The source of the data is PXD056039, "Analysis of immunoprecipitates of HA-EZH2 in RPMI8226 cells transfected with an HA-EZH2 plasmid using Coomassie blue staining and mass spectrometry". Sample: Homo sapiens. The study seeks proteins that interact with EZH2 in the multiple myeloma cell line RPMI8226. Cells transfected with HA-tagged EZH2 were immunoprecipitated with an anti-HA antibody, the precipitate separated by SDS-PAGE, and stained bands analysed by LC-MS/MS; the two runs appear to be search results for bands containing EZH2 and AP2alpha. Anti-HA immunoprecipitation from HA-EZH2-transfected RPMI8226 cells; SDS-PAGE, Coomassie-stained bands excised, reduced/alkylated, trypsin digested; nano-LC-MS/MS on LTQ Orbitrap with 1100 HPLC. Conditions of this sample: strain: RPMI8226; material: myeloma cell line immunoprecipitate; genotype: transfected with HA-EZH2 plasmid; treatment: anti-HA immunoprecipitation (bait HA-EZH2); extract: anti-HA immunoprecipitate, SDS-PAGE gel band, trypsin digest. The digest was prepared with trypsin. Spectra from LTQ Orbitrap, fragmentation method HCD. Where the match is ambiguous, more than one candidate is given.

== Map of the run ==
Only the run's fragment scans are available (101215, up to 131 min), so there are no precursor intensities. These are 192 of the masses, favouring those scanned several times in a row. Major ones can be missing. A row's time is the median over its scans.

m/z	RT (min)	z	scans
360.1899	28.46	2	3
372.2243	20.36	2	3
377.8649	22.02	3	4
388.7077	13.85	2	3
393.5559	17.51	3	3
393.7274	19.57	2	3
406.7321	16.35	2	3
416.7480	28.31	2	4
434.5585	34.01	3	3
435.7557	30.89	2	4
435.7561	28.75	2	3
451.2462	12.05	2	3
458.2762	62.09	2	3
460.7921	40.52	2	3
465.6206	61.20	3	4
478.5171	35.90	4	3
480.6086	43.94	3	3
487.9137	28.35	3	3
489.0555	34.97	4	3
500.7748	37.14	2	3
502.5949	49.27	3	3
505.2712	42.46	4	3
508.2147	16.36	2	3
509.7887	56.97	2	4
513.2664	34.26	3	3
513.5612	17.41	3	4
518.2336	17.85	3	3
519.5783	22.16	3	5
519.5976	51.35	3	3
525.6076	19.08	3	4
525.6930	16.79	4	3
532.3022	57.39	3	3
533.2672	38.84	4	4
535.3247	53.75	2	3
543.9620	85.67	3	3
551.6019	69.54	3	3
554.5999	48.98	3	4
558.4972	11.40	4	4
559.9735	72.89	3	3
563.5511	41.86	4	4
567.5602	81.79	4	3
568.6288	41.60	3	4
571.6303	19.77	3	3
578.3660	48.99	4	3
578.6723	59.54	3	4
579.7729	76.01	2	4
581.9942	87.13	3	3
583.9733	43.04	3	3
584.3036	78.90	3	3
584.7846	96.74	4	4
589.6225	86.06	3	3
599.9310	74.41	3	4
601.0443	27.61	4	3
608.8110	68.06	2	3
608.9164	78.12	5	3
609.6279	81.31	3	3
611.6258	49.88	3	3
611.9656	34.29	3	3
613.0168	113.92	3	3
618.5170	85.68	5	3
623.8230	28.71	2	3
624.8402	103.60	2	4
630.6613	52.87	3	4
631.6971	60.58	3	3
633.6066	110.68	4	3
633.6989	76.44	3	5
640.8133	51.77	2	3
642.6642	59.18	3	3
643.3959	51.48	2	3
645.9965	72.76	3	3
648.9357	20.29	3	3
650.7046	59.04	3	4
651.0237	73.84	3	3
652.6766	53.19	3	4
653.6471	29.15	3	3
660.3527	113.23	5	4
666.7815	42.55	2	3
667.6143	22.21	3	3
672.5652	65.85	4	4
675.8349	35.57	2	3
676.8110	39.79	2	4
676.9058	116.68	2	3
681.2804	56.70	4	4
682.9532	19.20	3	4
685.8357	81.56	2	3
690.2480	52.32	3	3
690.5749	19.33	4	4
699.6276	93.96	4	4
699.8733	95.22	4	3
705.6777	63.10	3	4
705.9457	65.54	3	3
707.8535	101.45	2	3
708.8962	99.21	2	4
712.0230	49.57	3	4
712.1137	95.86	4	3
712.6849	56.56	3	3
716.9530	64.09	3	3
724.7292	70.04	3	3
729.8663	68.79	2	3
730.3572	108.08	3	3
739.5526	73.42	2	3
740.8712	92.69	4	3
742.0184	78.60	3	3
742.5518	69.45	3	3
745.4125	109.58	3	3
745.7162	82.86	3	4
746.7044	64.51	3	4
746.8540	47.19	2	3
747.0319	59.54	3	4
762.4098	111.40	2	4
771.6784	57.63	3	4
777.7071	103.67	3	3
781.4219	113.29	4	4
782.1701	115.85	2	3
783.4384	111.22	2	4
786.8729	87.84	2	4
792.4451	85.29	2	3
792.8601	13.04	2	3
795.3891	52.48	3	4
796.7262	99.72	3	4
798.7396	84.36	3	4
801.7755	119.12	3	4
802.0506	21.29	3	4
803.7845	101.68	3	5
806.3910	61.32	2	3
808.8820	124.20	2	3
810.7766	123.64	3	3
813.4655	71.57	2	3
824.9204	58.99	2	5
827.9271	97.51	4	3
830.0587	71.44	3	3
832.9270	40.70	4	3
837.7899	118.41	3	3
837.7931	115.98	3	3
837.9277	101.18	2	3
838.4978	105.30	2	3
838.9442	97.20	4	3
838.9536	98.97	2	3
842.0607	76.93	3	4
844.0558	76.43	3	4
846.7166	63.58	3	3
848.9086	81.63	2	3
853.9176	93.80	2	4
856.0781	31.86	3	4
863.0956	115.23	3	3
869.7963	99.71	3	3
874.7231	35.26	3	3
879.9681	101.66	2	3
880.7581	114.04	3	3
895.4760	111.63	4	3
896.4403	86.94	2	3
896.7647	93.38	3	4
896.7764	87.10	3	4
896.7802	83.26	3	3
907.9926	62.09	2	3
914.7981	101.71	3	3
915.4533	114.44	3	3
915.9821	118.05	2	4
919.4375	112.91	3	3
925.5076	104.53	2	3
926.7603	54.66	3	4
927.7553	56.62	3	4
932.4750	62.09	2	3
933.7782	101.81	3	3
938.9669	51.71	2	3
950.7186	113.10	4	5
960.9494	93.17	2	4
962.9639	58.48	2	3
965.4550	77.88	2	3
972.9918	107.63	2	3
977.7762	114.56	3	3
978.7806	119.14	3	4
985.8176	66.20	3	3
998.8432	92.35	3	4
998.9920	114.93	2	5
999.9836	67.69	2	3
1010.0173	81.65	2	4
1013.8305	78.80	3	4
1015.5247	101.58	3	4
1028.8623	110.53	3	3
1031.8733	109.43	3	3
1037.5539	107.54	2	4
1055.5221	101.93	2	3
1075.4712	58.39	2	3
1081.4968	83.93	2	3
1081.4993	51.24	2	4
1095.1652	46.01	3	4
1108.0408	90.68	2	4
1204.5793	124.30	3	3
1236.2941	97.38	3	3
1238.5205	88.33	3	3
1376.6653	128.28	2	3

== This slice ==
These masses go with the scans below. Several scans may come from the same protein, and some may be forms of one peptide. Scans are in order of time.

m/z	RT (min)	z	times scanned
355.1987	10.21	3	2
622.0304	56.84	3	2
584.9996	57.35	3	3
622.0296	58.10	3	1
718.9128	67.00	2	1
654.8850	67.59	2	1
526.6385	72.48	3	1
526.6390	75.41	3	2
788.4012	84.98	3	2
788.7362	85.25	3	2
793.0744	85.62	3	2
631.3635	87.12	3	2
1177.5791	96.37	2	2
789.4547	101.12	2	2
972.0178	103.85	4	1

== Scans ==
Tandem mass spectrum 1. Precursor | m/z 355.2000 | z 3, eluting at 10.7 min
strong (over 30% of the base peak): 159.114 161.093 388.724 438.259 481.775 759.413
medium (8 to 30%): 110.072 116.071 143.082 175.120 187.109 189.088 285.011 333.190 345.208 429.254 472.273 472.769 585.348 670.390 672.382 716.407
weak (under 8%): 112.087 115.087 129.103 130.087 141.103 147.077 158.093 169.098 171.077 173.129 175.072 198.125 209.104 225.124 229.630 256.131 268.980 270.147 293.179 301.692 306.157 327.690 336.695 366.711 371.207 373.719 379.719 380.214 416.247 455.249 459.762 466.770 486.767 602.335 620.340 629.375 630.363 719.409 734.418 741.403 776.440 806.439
Best hit: TSVSSLRGTR
Match confidence: 99%
Also possible: none
Protein: Histone-lysine N-methyltransferase EZH2 (EZH2, Q15910)
Assignments: 388.724: y7^2, 481.775: y9^2, 438.259: y8^2, 159.114: internal-SV-CO, 759.413: y7-NH3, 161.093: a2, 672.382: y6-NH3, 175.120: y1, 333.190: y3, 189.088: b2, 429.254: y8-H2O^2, 585.348: y5-NH3, 472.769: y9-H2O^2, 187.109: internal-SV, 345.208: y6^2, 380.214: y7-NH3^2, 379.719: y7-H2O^2, 301.692: y5^2, 169.098: internal-SV-H2O, 147.077: internal-SS-CO, 171.077: b2-H2O, 270.147: b3-H2O, 776.440: y7, 158.093: y1-NH3, 175.072: internal-SS, 112.087: imm R-NH3, 336.695: y6-NH3^2, 293.179: y5-NH3^2

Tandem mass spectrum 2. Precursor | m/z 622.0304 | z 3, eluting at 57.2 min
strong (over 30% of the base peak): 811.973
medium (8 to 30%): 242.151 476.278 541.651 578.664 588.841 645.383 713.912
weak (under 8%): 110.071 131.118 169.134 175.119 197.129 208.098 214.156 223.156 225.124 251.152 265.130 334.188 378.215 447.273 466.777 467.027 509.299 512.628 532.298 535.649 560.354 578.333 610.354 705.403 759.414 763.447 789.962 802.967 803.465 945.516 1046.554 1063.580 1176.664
Best hit: IQPVHILTSVSSLRGTR
Match confidence: 90%
Also possible: none
Protein: Histone-lysine N-methyltransferase EZH2 (EZH2, Q15910)
Assignments: 811.973: y15^2, 541.651: y15^3, 713.912: y13^2, 588.841: y11^2, 645.383: y12^2, 242.151: b2, 225.124: b2-NH3, 803.465: y15-NH3^2, 763.447: y14^2, 334.188: internal-PVH, 532.298: y10^2, 802.967: y15-H2O^2, 110.071: imm H, 447.273: internal-PVHI, 169.134: internal-PV-CO, 251.152: internal-HI, 197.129: internal-PV, 705.403: y13-NH3^2, 1063.580: y10, 223.156: internal-HI-CO, 759.414: y7-NH3, 560.354: internal-PVHIL, 1046.554: y10-NH3, 1176.664: y11, 509.299: y14^3, 945.516: y9-NH3, 175.119: y1, 214.156: a2

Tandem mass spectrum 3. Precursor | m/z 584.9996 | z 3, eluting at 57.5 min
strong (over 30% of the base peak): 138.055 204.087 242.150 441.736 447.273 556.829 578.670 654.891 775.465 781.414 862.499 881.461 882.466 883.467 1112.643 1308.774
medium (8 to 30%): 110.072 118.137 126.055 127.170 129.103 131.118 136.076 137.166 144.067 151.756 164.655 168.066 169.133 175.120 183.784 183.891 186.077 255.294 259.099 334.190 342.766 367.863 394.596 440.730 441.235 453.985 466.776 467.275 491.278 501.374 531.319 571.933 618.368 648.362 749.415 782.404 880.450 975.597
Best hit: IQPVHILTSVSSLR and O-linked sugar of composition HexNAc1 (+203.079 Da), position not fixed by the fragments
Match confidence: 90%
Also possible: none
Protein: Histone-lysine N-methyltransferase EZH2 (EZH2, Q15910)
Assignments: 654.891: y12^2, 138.055: oxonium HexNAc fragment, 204.087: oxonium HexNAc, 556.829: y10^2, 1308.774: y12, 242.150: b2, 862.499: y8, 1112.643: y10, 775.465: Y0^2, 447.273: internal-PVHI, 975.597: y9, 749.415: y7, 334.190: internal-PVH, 175.120: y1, 648.362: y6, 144.067: oxonium HexNAc fragment, 186.077: oxonium HexNAc-H2O, 168.066: oxonium HexNAc-2H2O, 110.072: imm H

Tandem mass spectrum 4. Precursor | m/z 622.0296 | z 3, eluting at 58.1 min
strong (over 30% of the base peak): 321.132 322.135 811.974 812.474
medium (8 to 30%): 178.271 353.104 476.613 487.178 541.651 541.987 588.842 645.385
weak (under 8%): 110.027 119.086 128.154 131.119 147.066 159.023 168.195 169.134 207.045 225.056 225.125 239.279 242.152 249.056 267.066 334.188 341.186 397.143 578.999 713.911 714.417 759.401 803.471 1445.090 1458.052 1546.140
Same precursor as scan 2. Recurring here: that scan's b2, y11^2, y12^2, y13^2, y15^2 and y15^3.
Best hit: IQPVHILTSVSSLRGTR
Match confidence: 90%
Also possible: none
Protein: Histone-lysine N-methyltransferase EZH2 (EZH2, Q15910)
Assignments: 812.474: y15^2 isotope, 811.974: y15^2, 541.987: y15^3 isotope, 541.651: y15^3, 588.842: y11^2, 645.385: y12^2, 242.152: b2, 714.417: y13^2 isotope, 225.125: b2-NH3, 713.911: y13^2

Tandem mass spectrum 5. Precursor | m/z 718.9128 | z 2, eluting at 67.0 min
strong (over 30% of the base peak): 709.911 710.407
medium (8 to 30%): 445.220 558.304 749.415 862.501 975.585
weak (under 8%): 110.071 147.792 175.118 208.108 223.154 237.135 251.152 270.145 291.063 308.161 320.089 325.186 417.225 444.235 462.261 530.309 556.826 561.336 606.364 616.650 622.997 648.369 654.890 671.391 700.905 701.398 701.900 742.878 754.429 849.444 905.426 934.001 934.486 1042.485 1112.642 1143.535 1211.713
Best hit: QPVHILTSVSSLR
Match confidence: 99%
Also possible: none
Protein: Histone-lysine N-methyltransferase EZH2 (EZH2, Q15910)
Assignments: 710.407: precursor-NH3^2, 709.911: precursor-H2O^2, 862.501: y8, 975.585: y9, 445.220: b4-NH3, 749.415: y7, 558.304: b5-NH3, 556.826: y10^2, 1112.642: y10, 208.108: b2-H2O, 1211.713: y11, 648.369: y6, 175.118: y1, 671.391: b6-NH3, 110.071: imm H, 325.186: b3, 561.336: y5, 654.890: y12^2, 606.364: y11^2, 444.235: b4-H2O, 251.152: internal-HI, 223.154: internal-HI-CO, 308.161: b3-NH3, 237.135: internal-VH

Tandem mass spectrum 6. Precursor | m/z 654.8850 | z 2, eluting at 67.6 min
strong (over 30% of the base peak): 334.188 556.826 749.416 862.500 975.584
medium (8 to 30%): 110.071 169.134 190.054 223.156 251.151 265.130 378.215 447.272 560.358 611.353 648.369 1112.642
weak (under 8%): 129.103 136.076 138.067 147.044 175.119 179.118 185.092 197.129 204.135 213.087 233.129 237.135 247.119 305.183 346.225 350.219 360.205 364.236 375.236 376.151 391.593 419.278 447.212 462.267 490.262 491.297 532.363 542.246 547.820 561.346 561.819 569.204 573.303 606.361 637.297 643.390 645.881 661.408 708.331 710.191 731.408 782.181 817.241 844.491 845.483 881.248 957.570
Against scan 5, this peptide measures about 128.06 Da lighter. Shared peaks include that scan's y1, y6, y7, y8, y9, y10, y10^2 and y11^2. Moved by the same mass: scan 5's b3 to 197.129 (b2 here).
Best hit: PVHILTSVSSLR
Match confidence: 99%
Also possible: none
Protein: Histone-lysine N-methyltransferase EZH2 (EZH2, Q15910)
Assignments: 862.500: y8, 556.826: y10^2, 975.584: y9, 749.416: y7, 334.188: b3, 110.071: imm H, 251.151: internal-HI, 447.272: b4, 223.156: internal-HI-CO, 1112.642: y10, 648.369: y6, 169.134: a2, 560.358: b5, 237.135: internal-VH, 606.361: y11^2, 645.881: precursor-H2O^2, 547.820: y10-H2O^2, 419.278: a4, 175.119: y1, 364.236: internal-HIL, 462.267: y4, 197.129: b2, 844.491: y8-H2O, 661.408: b6, 350.219: internal-VHI, 957.570: y9-H2O, 532.363: a5, 643.390: b6-H2O, 731.408: y7-H2O, 845.483: y8-NH3, 375.236: y3, 179.118: b2-H2O

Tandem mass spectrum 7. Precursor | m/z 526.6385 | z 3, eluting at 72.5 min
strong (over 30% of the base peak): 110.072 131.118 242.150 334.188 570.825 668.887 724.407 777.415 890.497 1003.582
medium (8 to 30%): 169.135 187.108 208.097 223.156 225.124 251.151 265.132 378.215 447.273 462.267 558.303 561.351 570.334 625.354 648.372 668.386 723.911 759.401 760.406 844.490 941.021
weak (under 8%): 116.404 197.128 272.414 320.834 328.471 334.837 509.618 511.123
Against scan 5, this peptide measures about 141.08 Da heavier. Recurring here: that scan's y6. Moved by the same mass: that scan's y7 to 890.497 (y8 here), y8 to 1003.582 (y9 here).
Best hit: IQPVHILT[+27.9949]SVSSLR
Match confidence: 85%
Also possible: none
Protein: Histone-lysine N-methyltransferase EZH2 (EZH2, Q15910)
Assignments: 890.497: y8, 570.825: y10^2, 1003.582: y9, 668.887: y12^2, 334.188: internal-PVH, 777.415: y7, 242.150: b2, 110.072: imm H, 724.407: y13-NH3^2, 223.156: internal-HI-CO, 225.124: b2-NH3, 462.267: y4, 251.151: internal-HI, 447.273: internal-PVHI, 187.108: internal-SV, 648.372: y6, 169.135: internal-PV-CO, 723.911: y13-H2O^2, 759.401: y7-H2O, 558.303: b5-NH3, 197.128: internal-PV

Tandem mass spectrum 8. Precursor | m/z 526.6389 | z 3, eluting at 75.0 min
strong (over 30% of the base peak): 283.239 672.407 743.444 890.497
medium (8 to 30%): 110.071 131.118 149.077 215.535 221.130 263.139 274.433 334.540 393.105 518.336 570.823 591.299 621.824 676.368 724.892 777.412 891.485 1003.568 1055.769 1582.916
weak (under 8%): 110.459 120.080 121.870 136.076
Best hit: IQPVHILTS[+27.9949]VSSLR
Match confidence: 15%
Also possible: IQPVHILTSVSS[+27.9949]LR (confidence 10%); IQPVHILTSVS[+27.9949]SLR (confidence 10%)
Protein: Histone-lysine N-methyltransferase EZH2 (EZH2, Q15910), if the peptide is right
Assignments for the leading candidate: 890.497: y8, 777.412: y7, 570.823: y10^2, 676.368: y6, 110.071: imm H

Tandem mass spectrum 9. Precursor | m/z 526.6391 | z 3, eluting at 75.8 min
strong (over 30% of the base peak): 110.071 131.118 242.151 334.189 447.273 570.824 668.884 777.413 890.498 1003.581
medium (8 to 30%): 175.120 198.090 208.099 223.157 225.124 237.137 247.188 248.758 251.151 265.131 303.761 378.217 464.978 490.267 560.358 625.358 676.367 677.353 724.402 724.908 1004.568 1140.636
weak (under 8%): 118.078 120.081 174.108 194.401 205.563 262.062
Best hit: IQPVHILTSVS[+27.9949]SLR
Match confidence: 45%
Also possible: IQPVHILTSVSS[+27.9949]LR (confidence 45%)
Protein: Histone-lysine N-methyltransferase EZH2 (EZH2, Q15910)
Assignments for the leading candidate: 890.498: y8, 777.413: y7, 570.824: y10^2, 334.189: internal-PVH, 668.884: y12^2, 1003.581: y9, 447.273: internal-PVHI, 242.151: b2, 110.071: imm H, 225.124: b2-NH3, 724.908: y13-NH3^2 isotope, 676.367: y6, 724.402: y13-NH3^2, 251.151: internal-HI, 223.157: internal-HI-CO, 1140.636: y10, 490.267: y4, 175.120: y1, 560.358: internal-PVHIL, 237.137: internal-VH

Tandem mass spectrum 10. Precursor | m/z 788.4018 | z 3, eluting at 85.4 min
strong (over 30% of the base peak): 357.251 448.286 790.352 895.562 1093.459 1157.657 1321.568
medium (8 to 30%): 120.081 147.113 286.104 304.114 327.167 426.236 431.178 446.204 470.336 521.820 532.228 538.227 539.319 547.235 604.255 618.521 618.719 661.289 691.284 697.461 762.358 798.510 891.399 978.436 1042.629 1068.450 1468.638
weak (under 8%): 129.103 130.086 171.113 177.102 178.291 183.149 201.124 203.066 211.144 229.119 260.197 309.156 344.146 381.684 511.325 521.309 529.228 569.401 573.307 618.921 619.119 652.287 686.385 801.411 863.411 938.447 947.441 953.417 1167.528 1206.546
Best hit: GTREC[+57.0215]SVTSDLDFPTQVIPLK
Match confidence: 99%
Also possible: none
Protein: Histone-lysine N-methyltransferase EZH2 (EZH2, Q15910)
Assignments: 357.251: y3, 895.562: y8, 790.352: b7, 1093.459: b10, 448.286: y8^2, 1321.568: b12, 1157.657: y10, 120.081: imm F, 426.236: internal-PTQV, 1042.629: y9, 891.399: b8, 1468.638: b13, 470.336: y4, 539.319: internal-PTQVI, 547.235: b10^2, 798.510: y7, 521.820: y9^2, 147.113: y1, 327.167: internal-PTQ, 661.289: b12^2, 762.358: a7, 304.114: internal-TSD, 431.178: internal-SDLD, 538.227: b10-H2O^2, 691.284: b6, 697.461: y6, 604.255: b5, 446.204: b8^2, 286.104: internal-TSD-H2O, 978.436: b9, 260.197: y2, 1206.546: b11, 309.156: internal-PTQ-H2O, 183.149: internal-IP-CO, 344.146: internal-DLD, 947.441: b17^2, 229.119: internal-DL, 652.287: b12-H2O^2, 201.124: internal-VT, 569.401: y5, 211.144: internal-IP, 130.086: y1-NH3, 203.066: internal-SD, 129.103: y1-H2O, 863.411: a8

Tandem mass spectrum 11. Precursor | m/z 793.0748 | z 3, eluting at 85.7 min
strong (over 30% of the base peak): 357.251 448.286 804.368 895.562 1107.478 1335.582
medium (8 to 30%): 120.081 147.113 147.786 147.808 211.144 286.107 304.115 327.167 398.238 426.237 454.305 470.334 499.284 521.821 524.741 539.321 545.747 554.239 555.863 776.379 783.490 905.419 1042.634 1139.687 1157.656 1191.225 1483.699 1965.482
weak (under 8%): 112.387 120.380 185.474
Best hit: GTRE[+14.0157]C[+57.0215]SVTSDLDFPTQVIPLK
Match confidence: 25%
Also possible: GTR[+14.0157]EC[+57.0215]SVTSDLDFPTQVIPLK (confidence 15%)
Protein: Histone-lysine N-methyltransferase EZH2 (EZH2, Q15910), if the peptide is right
Assignments for the leading candidate: 895.562: y8, 357.251: y3, 448.286: y8^2, 1107.478: b10, 804.368: b7, 1335.582: b12, 120.081: imm F, 426.237: internal-PTQV, 905.419: b8, 1157.656: y10, 539.321: internal-PTQVI, 470.334: y4, 521.821: y9^2, 1042.634: y9, 147.113: y1, 554.239: b10^2, 327.167: internal-PTQ, 304.115: internal-TSD, 211.144: internal-IP

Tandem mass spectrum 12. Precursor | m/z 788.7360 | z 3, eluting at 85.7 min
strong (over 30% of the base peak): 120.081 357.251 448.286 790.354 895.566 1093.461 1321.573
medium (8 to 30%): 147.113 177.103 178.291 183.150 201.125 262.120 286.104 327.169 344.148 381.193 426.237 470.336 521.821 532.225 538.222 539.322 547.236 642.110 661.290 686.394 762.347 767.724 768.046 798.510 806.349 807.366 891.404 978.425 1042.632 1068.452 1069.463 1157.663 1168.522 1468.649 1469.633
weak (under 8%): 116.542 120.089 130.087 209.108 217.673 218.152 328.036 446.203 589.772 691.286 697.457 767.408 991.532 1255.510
Best hit: GTREC[+57.0215]SVTSDLDFPTQVIPLK picked at isotope +1
Match confidence: 99%
Also possible: none
Protein: Histone-lysine N-methyltransferase EZH2 (EZH2, Q15910)
Assignments: 357.251: y3, 895.566: y8, 790.354: b7, 1321.573: b12, 448.286: y8^2, 1093.461: b10, 120.081: imm F, 1042.632: y9, 1157.663: y10, 426.237: internal-PTQV, 891.404: b8, 539.322: internal-PTQVI, 1468.649: b13, 521.821: y9^2, 798.510: y7, 470.336: y4, 547.236: b10^2, 147.113: y1, 327.169: internal-PTQ, 201.125: internal-VT, 661.290: b12^2, 344.148: internal-DLD, 978.425: b9, 691.286: b6, 697.457: y6, 446.203: b8^2, 130.087: y1-NH3

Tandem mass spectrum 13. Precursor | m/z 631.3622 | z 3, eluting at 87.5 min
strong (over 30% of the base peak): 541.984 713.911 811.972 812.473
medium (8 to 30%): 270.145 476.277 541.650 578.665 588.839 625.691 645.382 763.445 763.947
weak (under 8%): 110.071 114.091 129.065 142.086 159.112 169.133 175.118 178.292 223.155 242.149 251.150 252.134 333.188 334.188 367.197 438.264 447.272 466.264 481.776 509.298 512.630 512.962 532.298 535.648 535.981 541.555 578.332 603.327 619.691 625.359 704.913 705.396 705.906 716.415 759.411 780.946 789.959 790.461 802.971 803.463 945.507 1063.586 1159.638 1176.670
Compared with scan 2, this peptide measures about 28.00 Da heavier. The peaks in common include that scan's y11, y11^2, y12^2, y13^2, y14^2, y14^3, y15^2 and y15^3. Shifted by that mass: scan 2's b2 to 270.145.
Best hit: [+27.9949]-IQPVHILTSVSSLRGTR
Match confidence: 85%
Also possible: none
Protein: Histone-lysine N-methyltransferase EZH2 (EZH2, Q15910)
Assignments: 812.473: b7-NH3, 811.972: y15^2, 713.911: y13^2, 541.984: y15^3 isotope, 541.650: y15^3, 645.382: y12^2, 588.839: y11^2, 625.691: precursor-NH3^3, 270.145: b2, 763.947: y14^2 isotope, 763.445: y14^2, 625.359: precursor-H2O^3, 142.086: b1, 114.091: a1, 532.298: y10^2, 252.134: b2-H2O, 334.188: internal-PVH, 803.463: y15-NH3^2, 603.327: b5, 242.149: a2, 110.071: imm H, 367.197: b3, 802.971: y15-H2O^2, 759.411: y7-NH3, 447.272: internal-PVHI, 716.415: b6, 705.396: y13-NH3^2, 251.150: internal-HI, 175.118: y1, 509.298: y14^3, 466.264: b4, 481.776: y9^2, 1176.670: y11, 1159.638: y11-NH3, 704.913: y13-H2O^2, 1063.586: y10, 223.155: internal-HI-CO, 333.188: y3, 945.507: y9-NH3

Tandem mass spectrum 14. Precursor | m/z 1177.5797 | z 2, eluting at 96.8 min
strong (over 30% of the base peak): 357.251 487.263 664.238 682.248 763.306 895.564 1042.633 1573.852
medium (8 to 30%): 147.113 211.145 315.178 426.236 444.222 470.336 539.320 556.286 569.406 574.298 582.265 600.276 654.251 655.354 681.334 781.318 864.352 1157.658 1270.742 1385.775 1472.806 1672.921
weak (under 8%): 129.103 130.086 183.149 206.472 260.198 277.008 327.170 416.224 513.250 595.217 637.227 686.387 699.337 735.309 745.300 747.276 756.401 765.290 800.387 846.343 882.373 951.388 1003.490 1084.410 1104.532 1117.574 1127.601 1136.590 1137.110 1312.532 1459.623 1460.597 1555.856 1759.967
Relative to scan 10, this peptide measures about 9.04 Da lighter. The peaks in common include that scan's y1, y2, y3, y4, y5, y8, y9 and y10. Shifted by that mass: that scan's b5 to 595.217, b6 to 682.248, b7 to 781.318, b8 to 882.373, b12 to 1312.532.
Best hit: GTREC[+47.9847]SVTSDLDFPTQVIPLK
Match confidence: 90%
Also possible: none
Protein: Histone-lysine N-methyltransferase EZH2 (EZH2, Q15910)
Assignments: 357.251: y3, 895.564: y8, 1573.852: y14, 763.306: b7-H2O, 682.248: b6, 664.238: b6-H2O, 1042.633: y9, 1472.806: y13, 444.222: b4, 470.336: y4, 1157.658: y10, 781.318: b7, 1672.921: y15, 864.352: b8-H2O, 539.320: internal-PTQVI, 1385.775: y12, 426.236: internal-PTQV, 315.178: b3, 1270.742: y11, 211.145: internal-IP, 147.113: y1, 569.406: y5, 654.251: a6, 595.217: b5, 882.373: b8, 183.149: internal-IP-CO, 260.198: y2, 1312.532: b12, 327.170: internal-PTQ, 416.224: a4, 1104.532: b20^2, 1759.967: y16, 951.388: b9-H2O, 130.086: y1-NH3, 129.103: y1-H2O

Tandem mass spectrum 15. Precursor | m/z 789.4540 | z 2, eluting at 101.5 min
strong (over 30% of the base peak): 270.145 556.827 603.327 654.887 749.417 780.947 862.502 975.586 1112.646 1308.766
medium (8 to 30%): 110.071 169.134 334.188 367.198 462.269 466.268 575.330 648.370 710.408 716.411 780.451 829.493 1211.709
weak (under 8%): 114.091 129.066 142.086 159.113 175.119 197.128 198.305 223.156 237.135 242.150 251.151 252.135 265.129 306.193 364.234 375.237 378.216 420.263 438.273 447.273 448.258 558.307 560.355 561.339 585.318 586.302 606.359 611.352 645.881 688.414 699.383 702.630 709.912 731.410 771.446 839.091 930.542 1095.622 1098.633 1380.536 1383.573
Against scan 13, this peptide measures about 314.17 Da lighter. Shared peaks include that scan's b1, b2, b3, b4, b5, b6 and y1. Shifted by that mass, divided by the ion's charge: scan 13's y10 to 749.417 (y7 here), y11 to 862.502 (y8 here), y13^2 to 556.827 (y10^2 here), y14^2 to 606.359 (y11^2 here), y15^2 to 654.887 (y12^2 here).
Best hit: [+27.9949]-IQPVHILTSVSSLR
Match confidence: 85%
Also possible: none
Protein: Histone-lysine N-methyltransferase EZH2 (EZH2, Q15910)
Assignments: 862.502: y8, 975.586: y9, 654.887: y12^2, 1112.646: y10, 556.827: y10^2, 1308.766: y12, 603.327: b5, 270.145: b2, 749.417: y7, 780.947: precursor-NH3^2, 716.411: b6, 780.451: precursor-H2O^2, 648.370: y6, 367.198: b3, 110.071: imm H, 169.134: internal-PV-CO, 710.408: y13-NH3^2, 334.188: internal-PVH, 1211.709: y11, 466.268: b4, 575.330: a5, 829.493: b7, 462.269: y4, 447.273: internal-PVHI, 251.151: internal-HI, 252.135: b2-H2O, 142.086: b1, 114.091: a1, 175.119: y1, 223.156: internal-HI-CO, 645.881: y12-H2O^2, 242.150: a2, 560.355: internal-PVHIL, 709.912: y13-H2O^2, 438.273: a4, 561.339: y5, 197.128: internal-PV, 448.258: b4-H2O, 606.359: y11^2, 1098.633: b10-H2O, 930.542: b8, 688.414: a6, 586.302: b5-NH3, 375.237: y3, 585.318: b5-H2O, 364.234: internal-HIL, 699.383: b6-NH3, 1095.622: y10-NH3, 731.410: y7-H2O, 237.135: internal-VH

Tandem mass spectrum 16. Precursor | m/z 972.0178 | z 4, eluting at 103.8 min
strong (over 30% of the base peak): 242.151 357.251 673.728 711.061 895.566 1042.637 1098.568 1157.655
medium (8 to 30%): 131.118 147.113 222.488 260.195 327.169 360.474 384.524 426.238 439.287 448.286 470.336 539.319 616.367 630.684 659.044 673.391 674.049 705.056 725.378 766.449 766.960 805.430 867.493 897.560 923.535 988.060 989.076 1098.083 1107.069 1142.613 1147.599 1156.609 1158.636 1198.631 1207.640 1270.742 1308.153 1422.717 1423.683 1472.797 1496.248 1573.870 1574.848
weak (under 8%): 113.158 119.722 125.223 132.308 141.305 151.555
Best hit: IQPVHILTSVSSLRGTREC[+47.9847]SVTSDLDFPTQVIPLK
Match confidence: 40%
Also possible: none
Protein: Histone-lysine N-methyltransferase EZH2 (EZH2, Q15910), if the peptide is right
Assignments: 357.251: y3, 895.566: y8, 1157.655: y10, 1042.637: y9, 1098.568: b20-NH3^2, 242.151: b2, 1107.069: b20^2, 1156.609: b21^2, 988.060: b18^2, 1098.083: b20-H2O^2, 448.286: y8^2, 1147.599: b21-H2O^2, 1472.797: y13, 1158.636: b11-NH3, 539.319: internal-PTQVI, 1198.631: b22-NH3^2, 1308.153: b24^2, 1573.870: y14, 470.336: y4, 923.535: b17^2, 659.044: b18^3, 426.238: internal-PTQV, 147.113: y1, 766.449: b14^2, 1270.742: y11, 327.169: internal-PTQ, 439.287: y8-H2O^2, 260.195: y2

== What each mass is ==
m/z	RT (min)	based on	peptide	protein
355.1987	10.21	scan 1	TSVSSLRGTR	EZH2
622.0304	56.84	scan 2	IQPVHILTSVSSLRGTR	EZH2
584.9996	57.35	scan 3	IQPVHILTSVSSLR plus O-linked sugar of composition HexNAc1 (+203.079 Da), site not determined	EZH2
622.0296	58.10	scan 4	IQPVHILTSVSSLRGTR	EZH2
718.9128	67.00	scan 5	QPVHILTSVSSLR	EZH2
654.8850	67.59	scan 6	PVHILTSVSSLR	EZH2
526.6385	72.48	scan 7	IQPVHILT[+27.9949]SVSSLR	EZH2
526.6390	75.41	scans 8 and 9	IQPVHILTSVS[+27.9949]SLR (site uncertain)	EZH2
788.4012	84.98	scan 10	GTREC[+57.0215]SVTSDLDFPTQVIPLK	EZH2
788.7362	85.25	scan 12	GTREC[+57.0215]SVTSDLDFPTQVIPLK picked at isotope +1	EZH2
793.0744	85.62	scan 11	GTRE[+14.0157]C[+57.0215]SVTSDLDFPTQVIPLK (only a guess)	EZH2, if the peptide is right
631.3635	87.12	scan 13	[+27.9949]-IQPVHILTSVSSLRGTR	EZH2
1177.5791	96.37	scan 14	GTREC[+47.9847]SVTSDLDFPTQVIPLK	EZH2
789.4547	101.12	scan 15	[+27.9949]-IQPVHILTSVSSLR	EZH2
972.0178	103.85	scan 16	IQPVHILTSVSSLRGTREC[+47.9847]SVTSDLDFPTQVIPLK (only a guess)	EZH2, if the peptide is right

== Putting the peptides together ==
- Scans 1, 2, 3, 4, 5, 6, 7, 9, 10, 12, 13, 14 and 15: 6 peptides of Histone-lysine N-methyltransferase EZH2 (EZH2, Q15910). These scans cover residues 65-99 of its 746 residues. Scans 8, 11 and 16 may belong here too.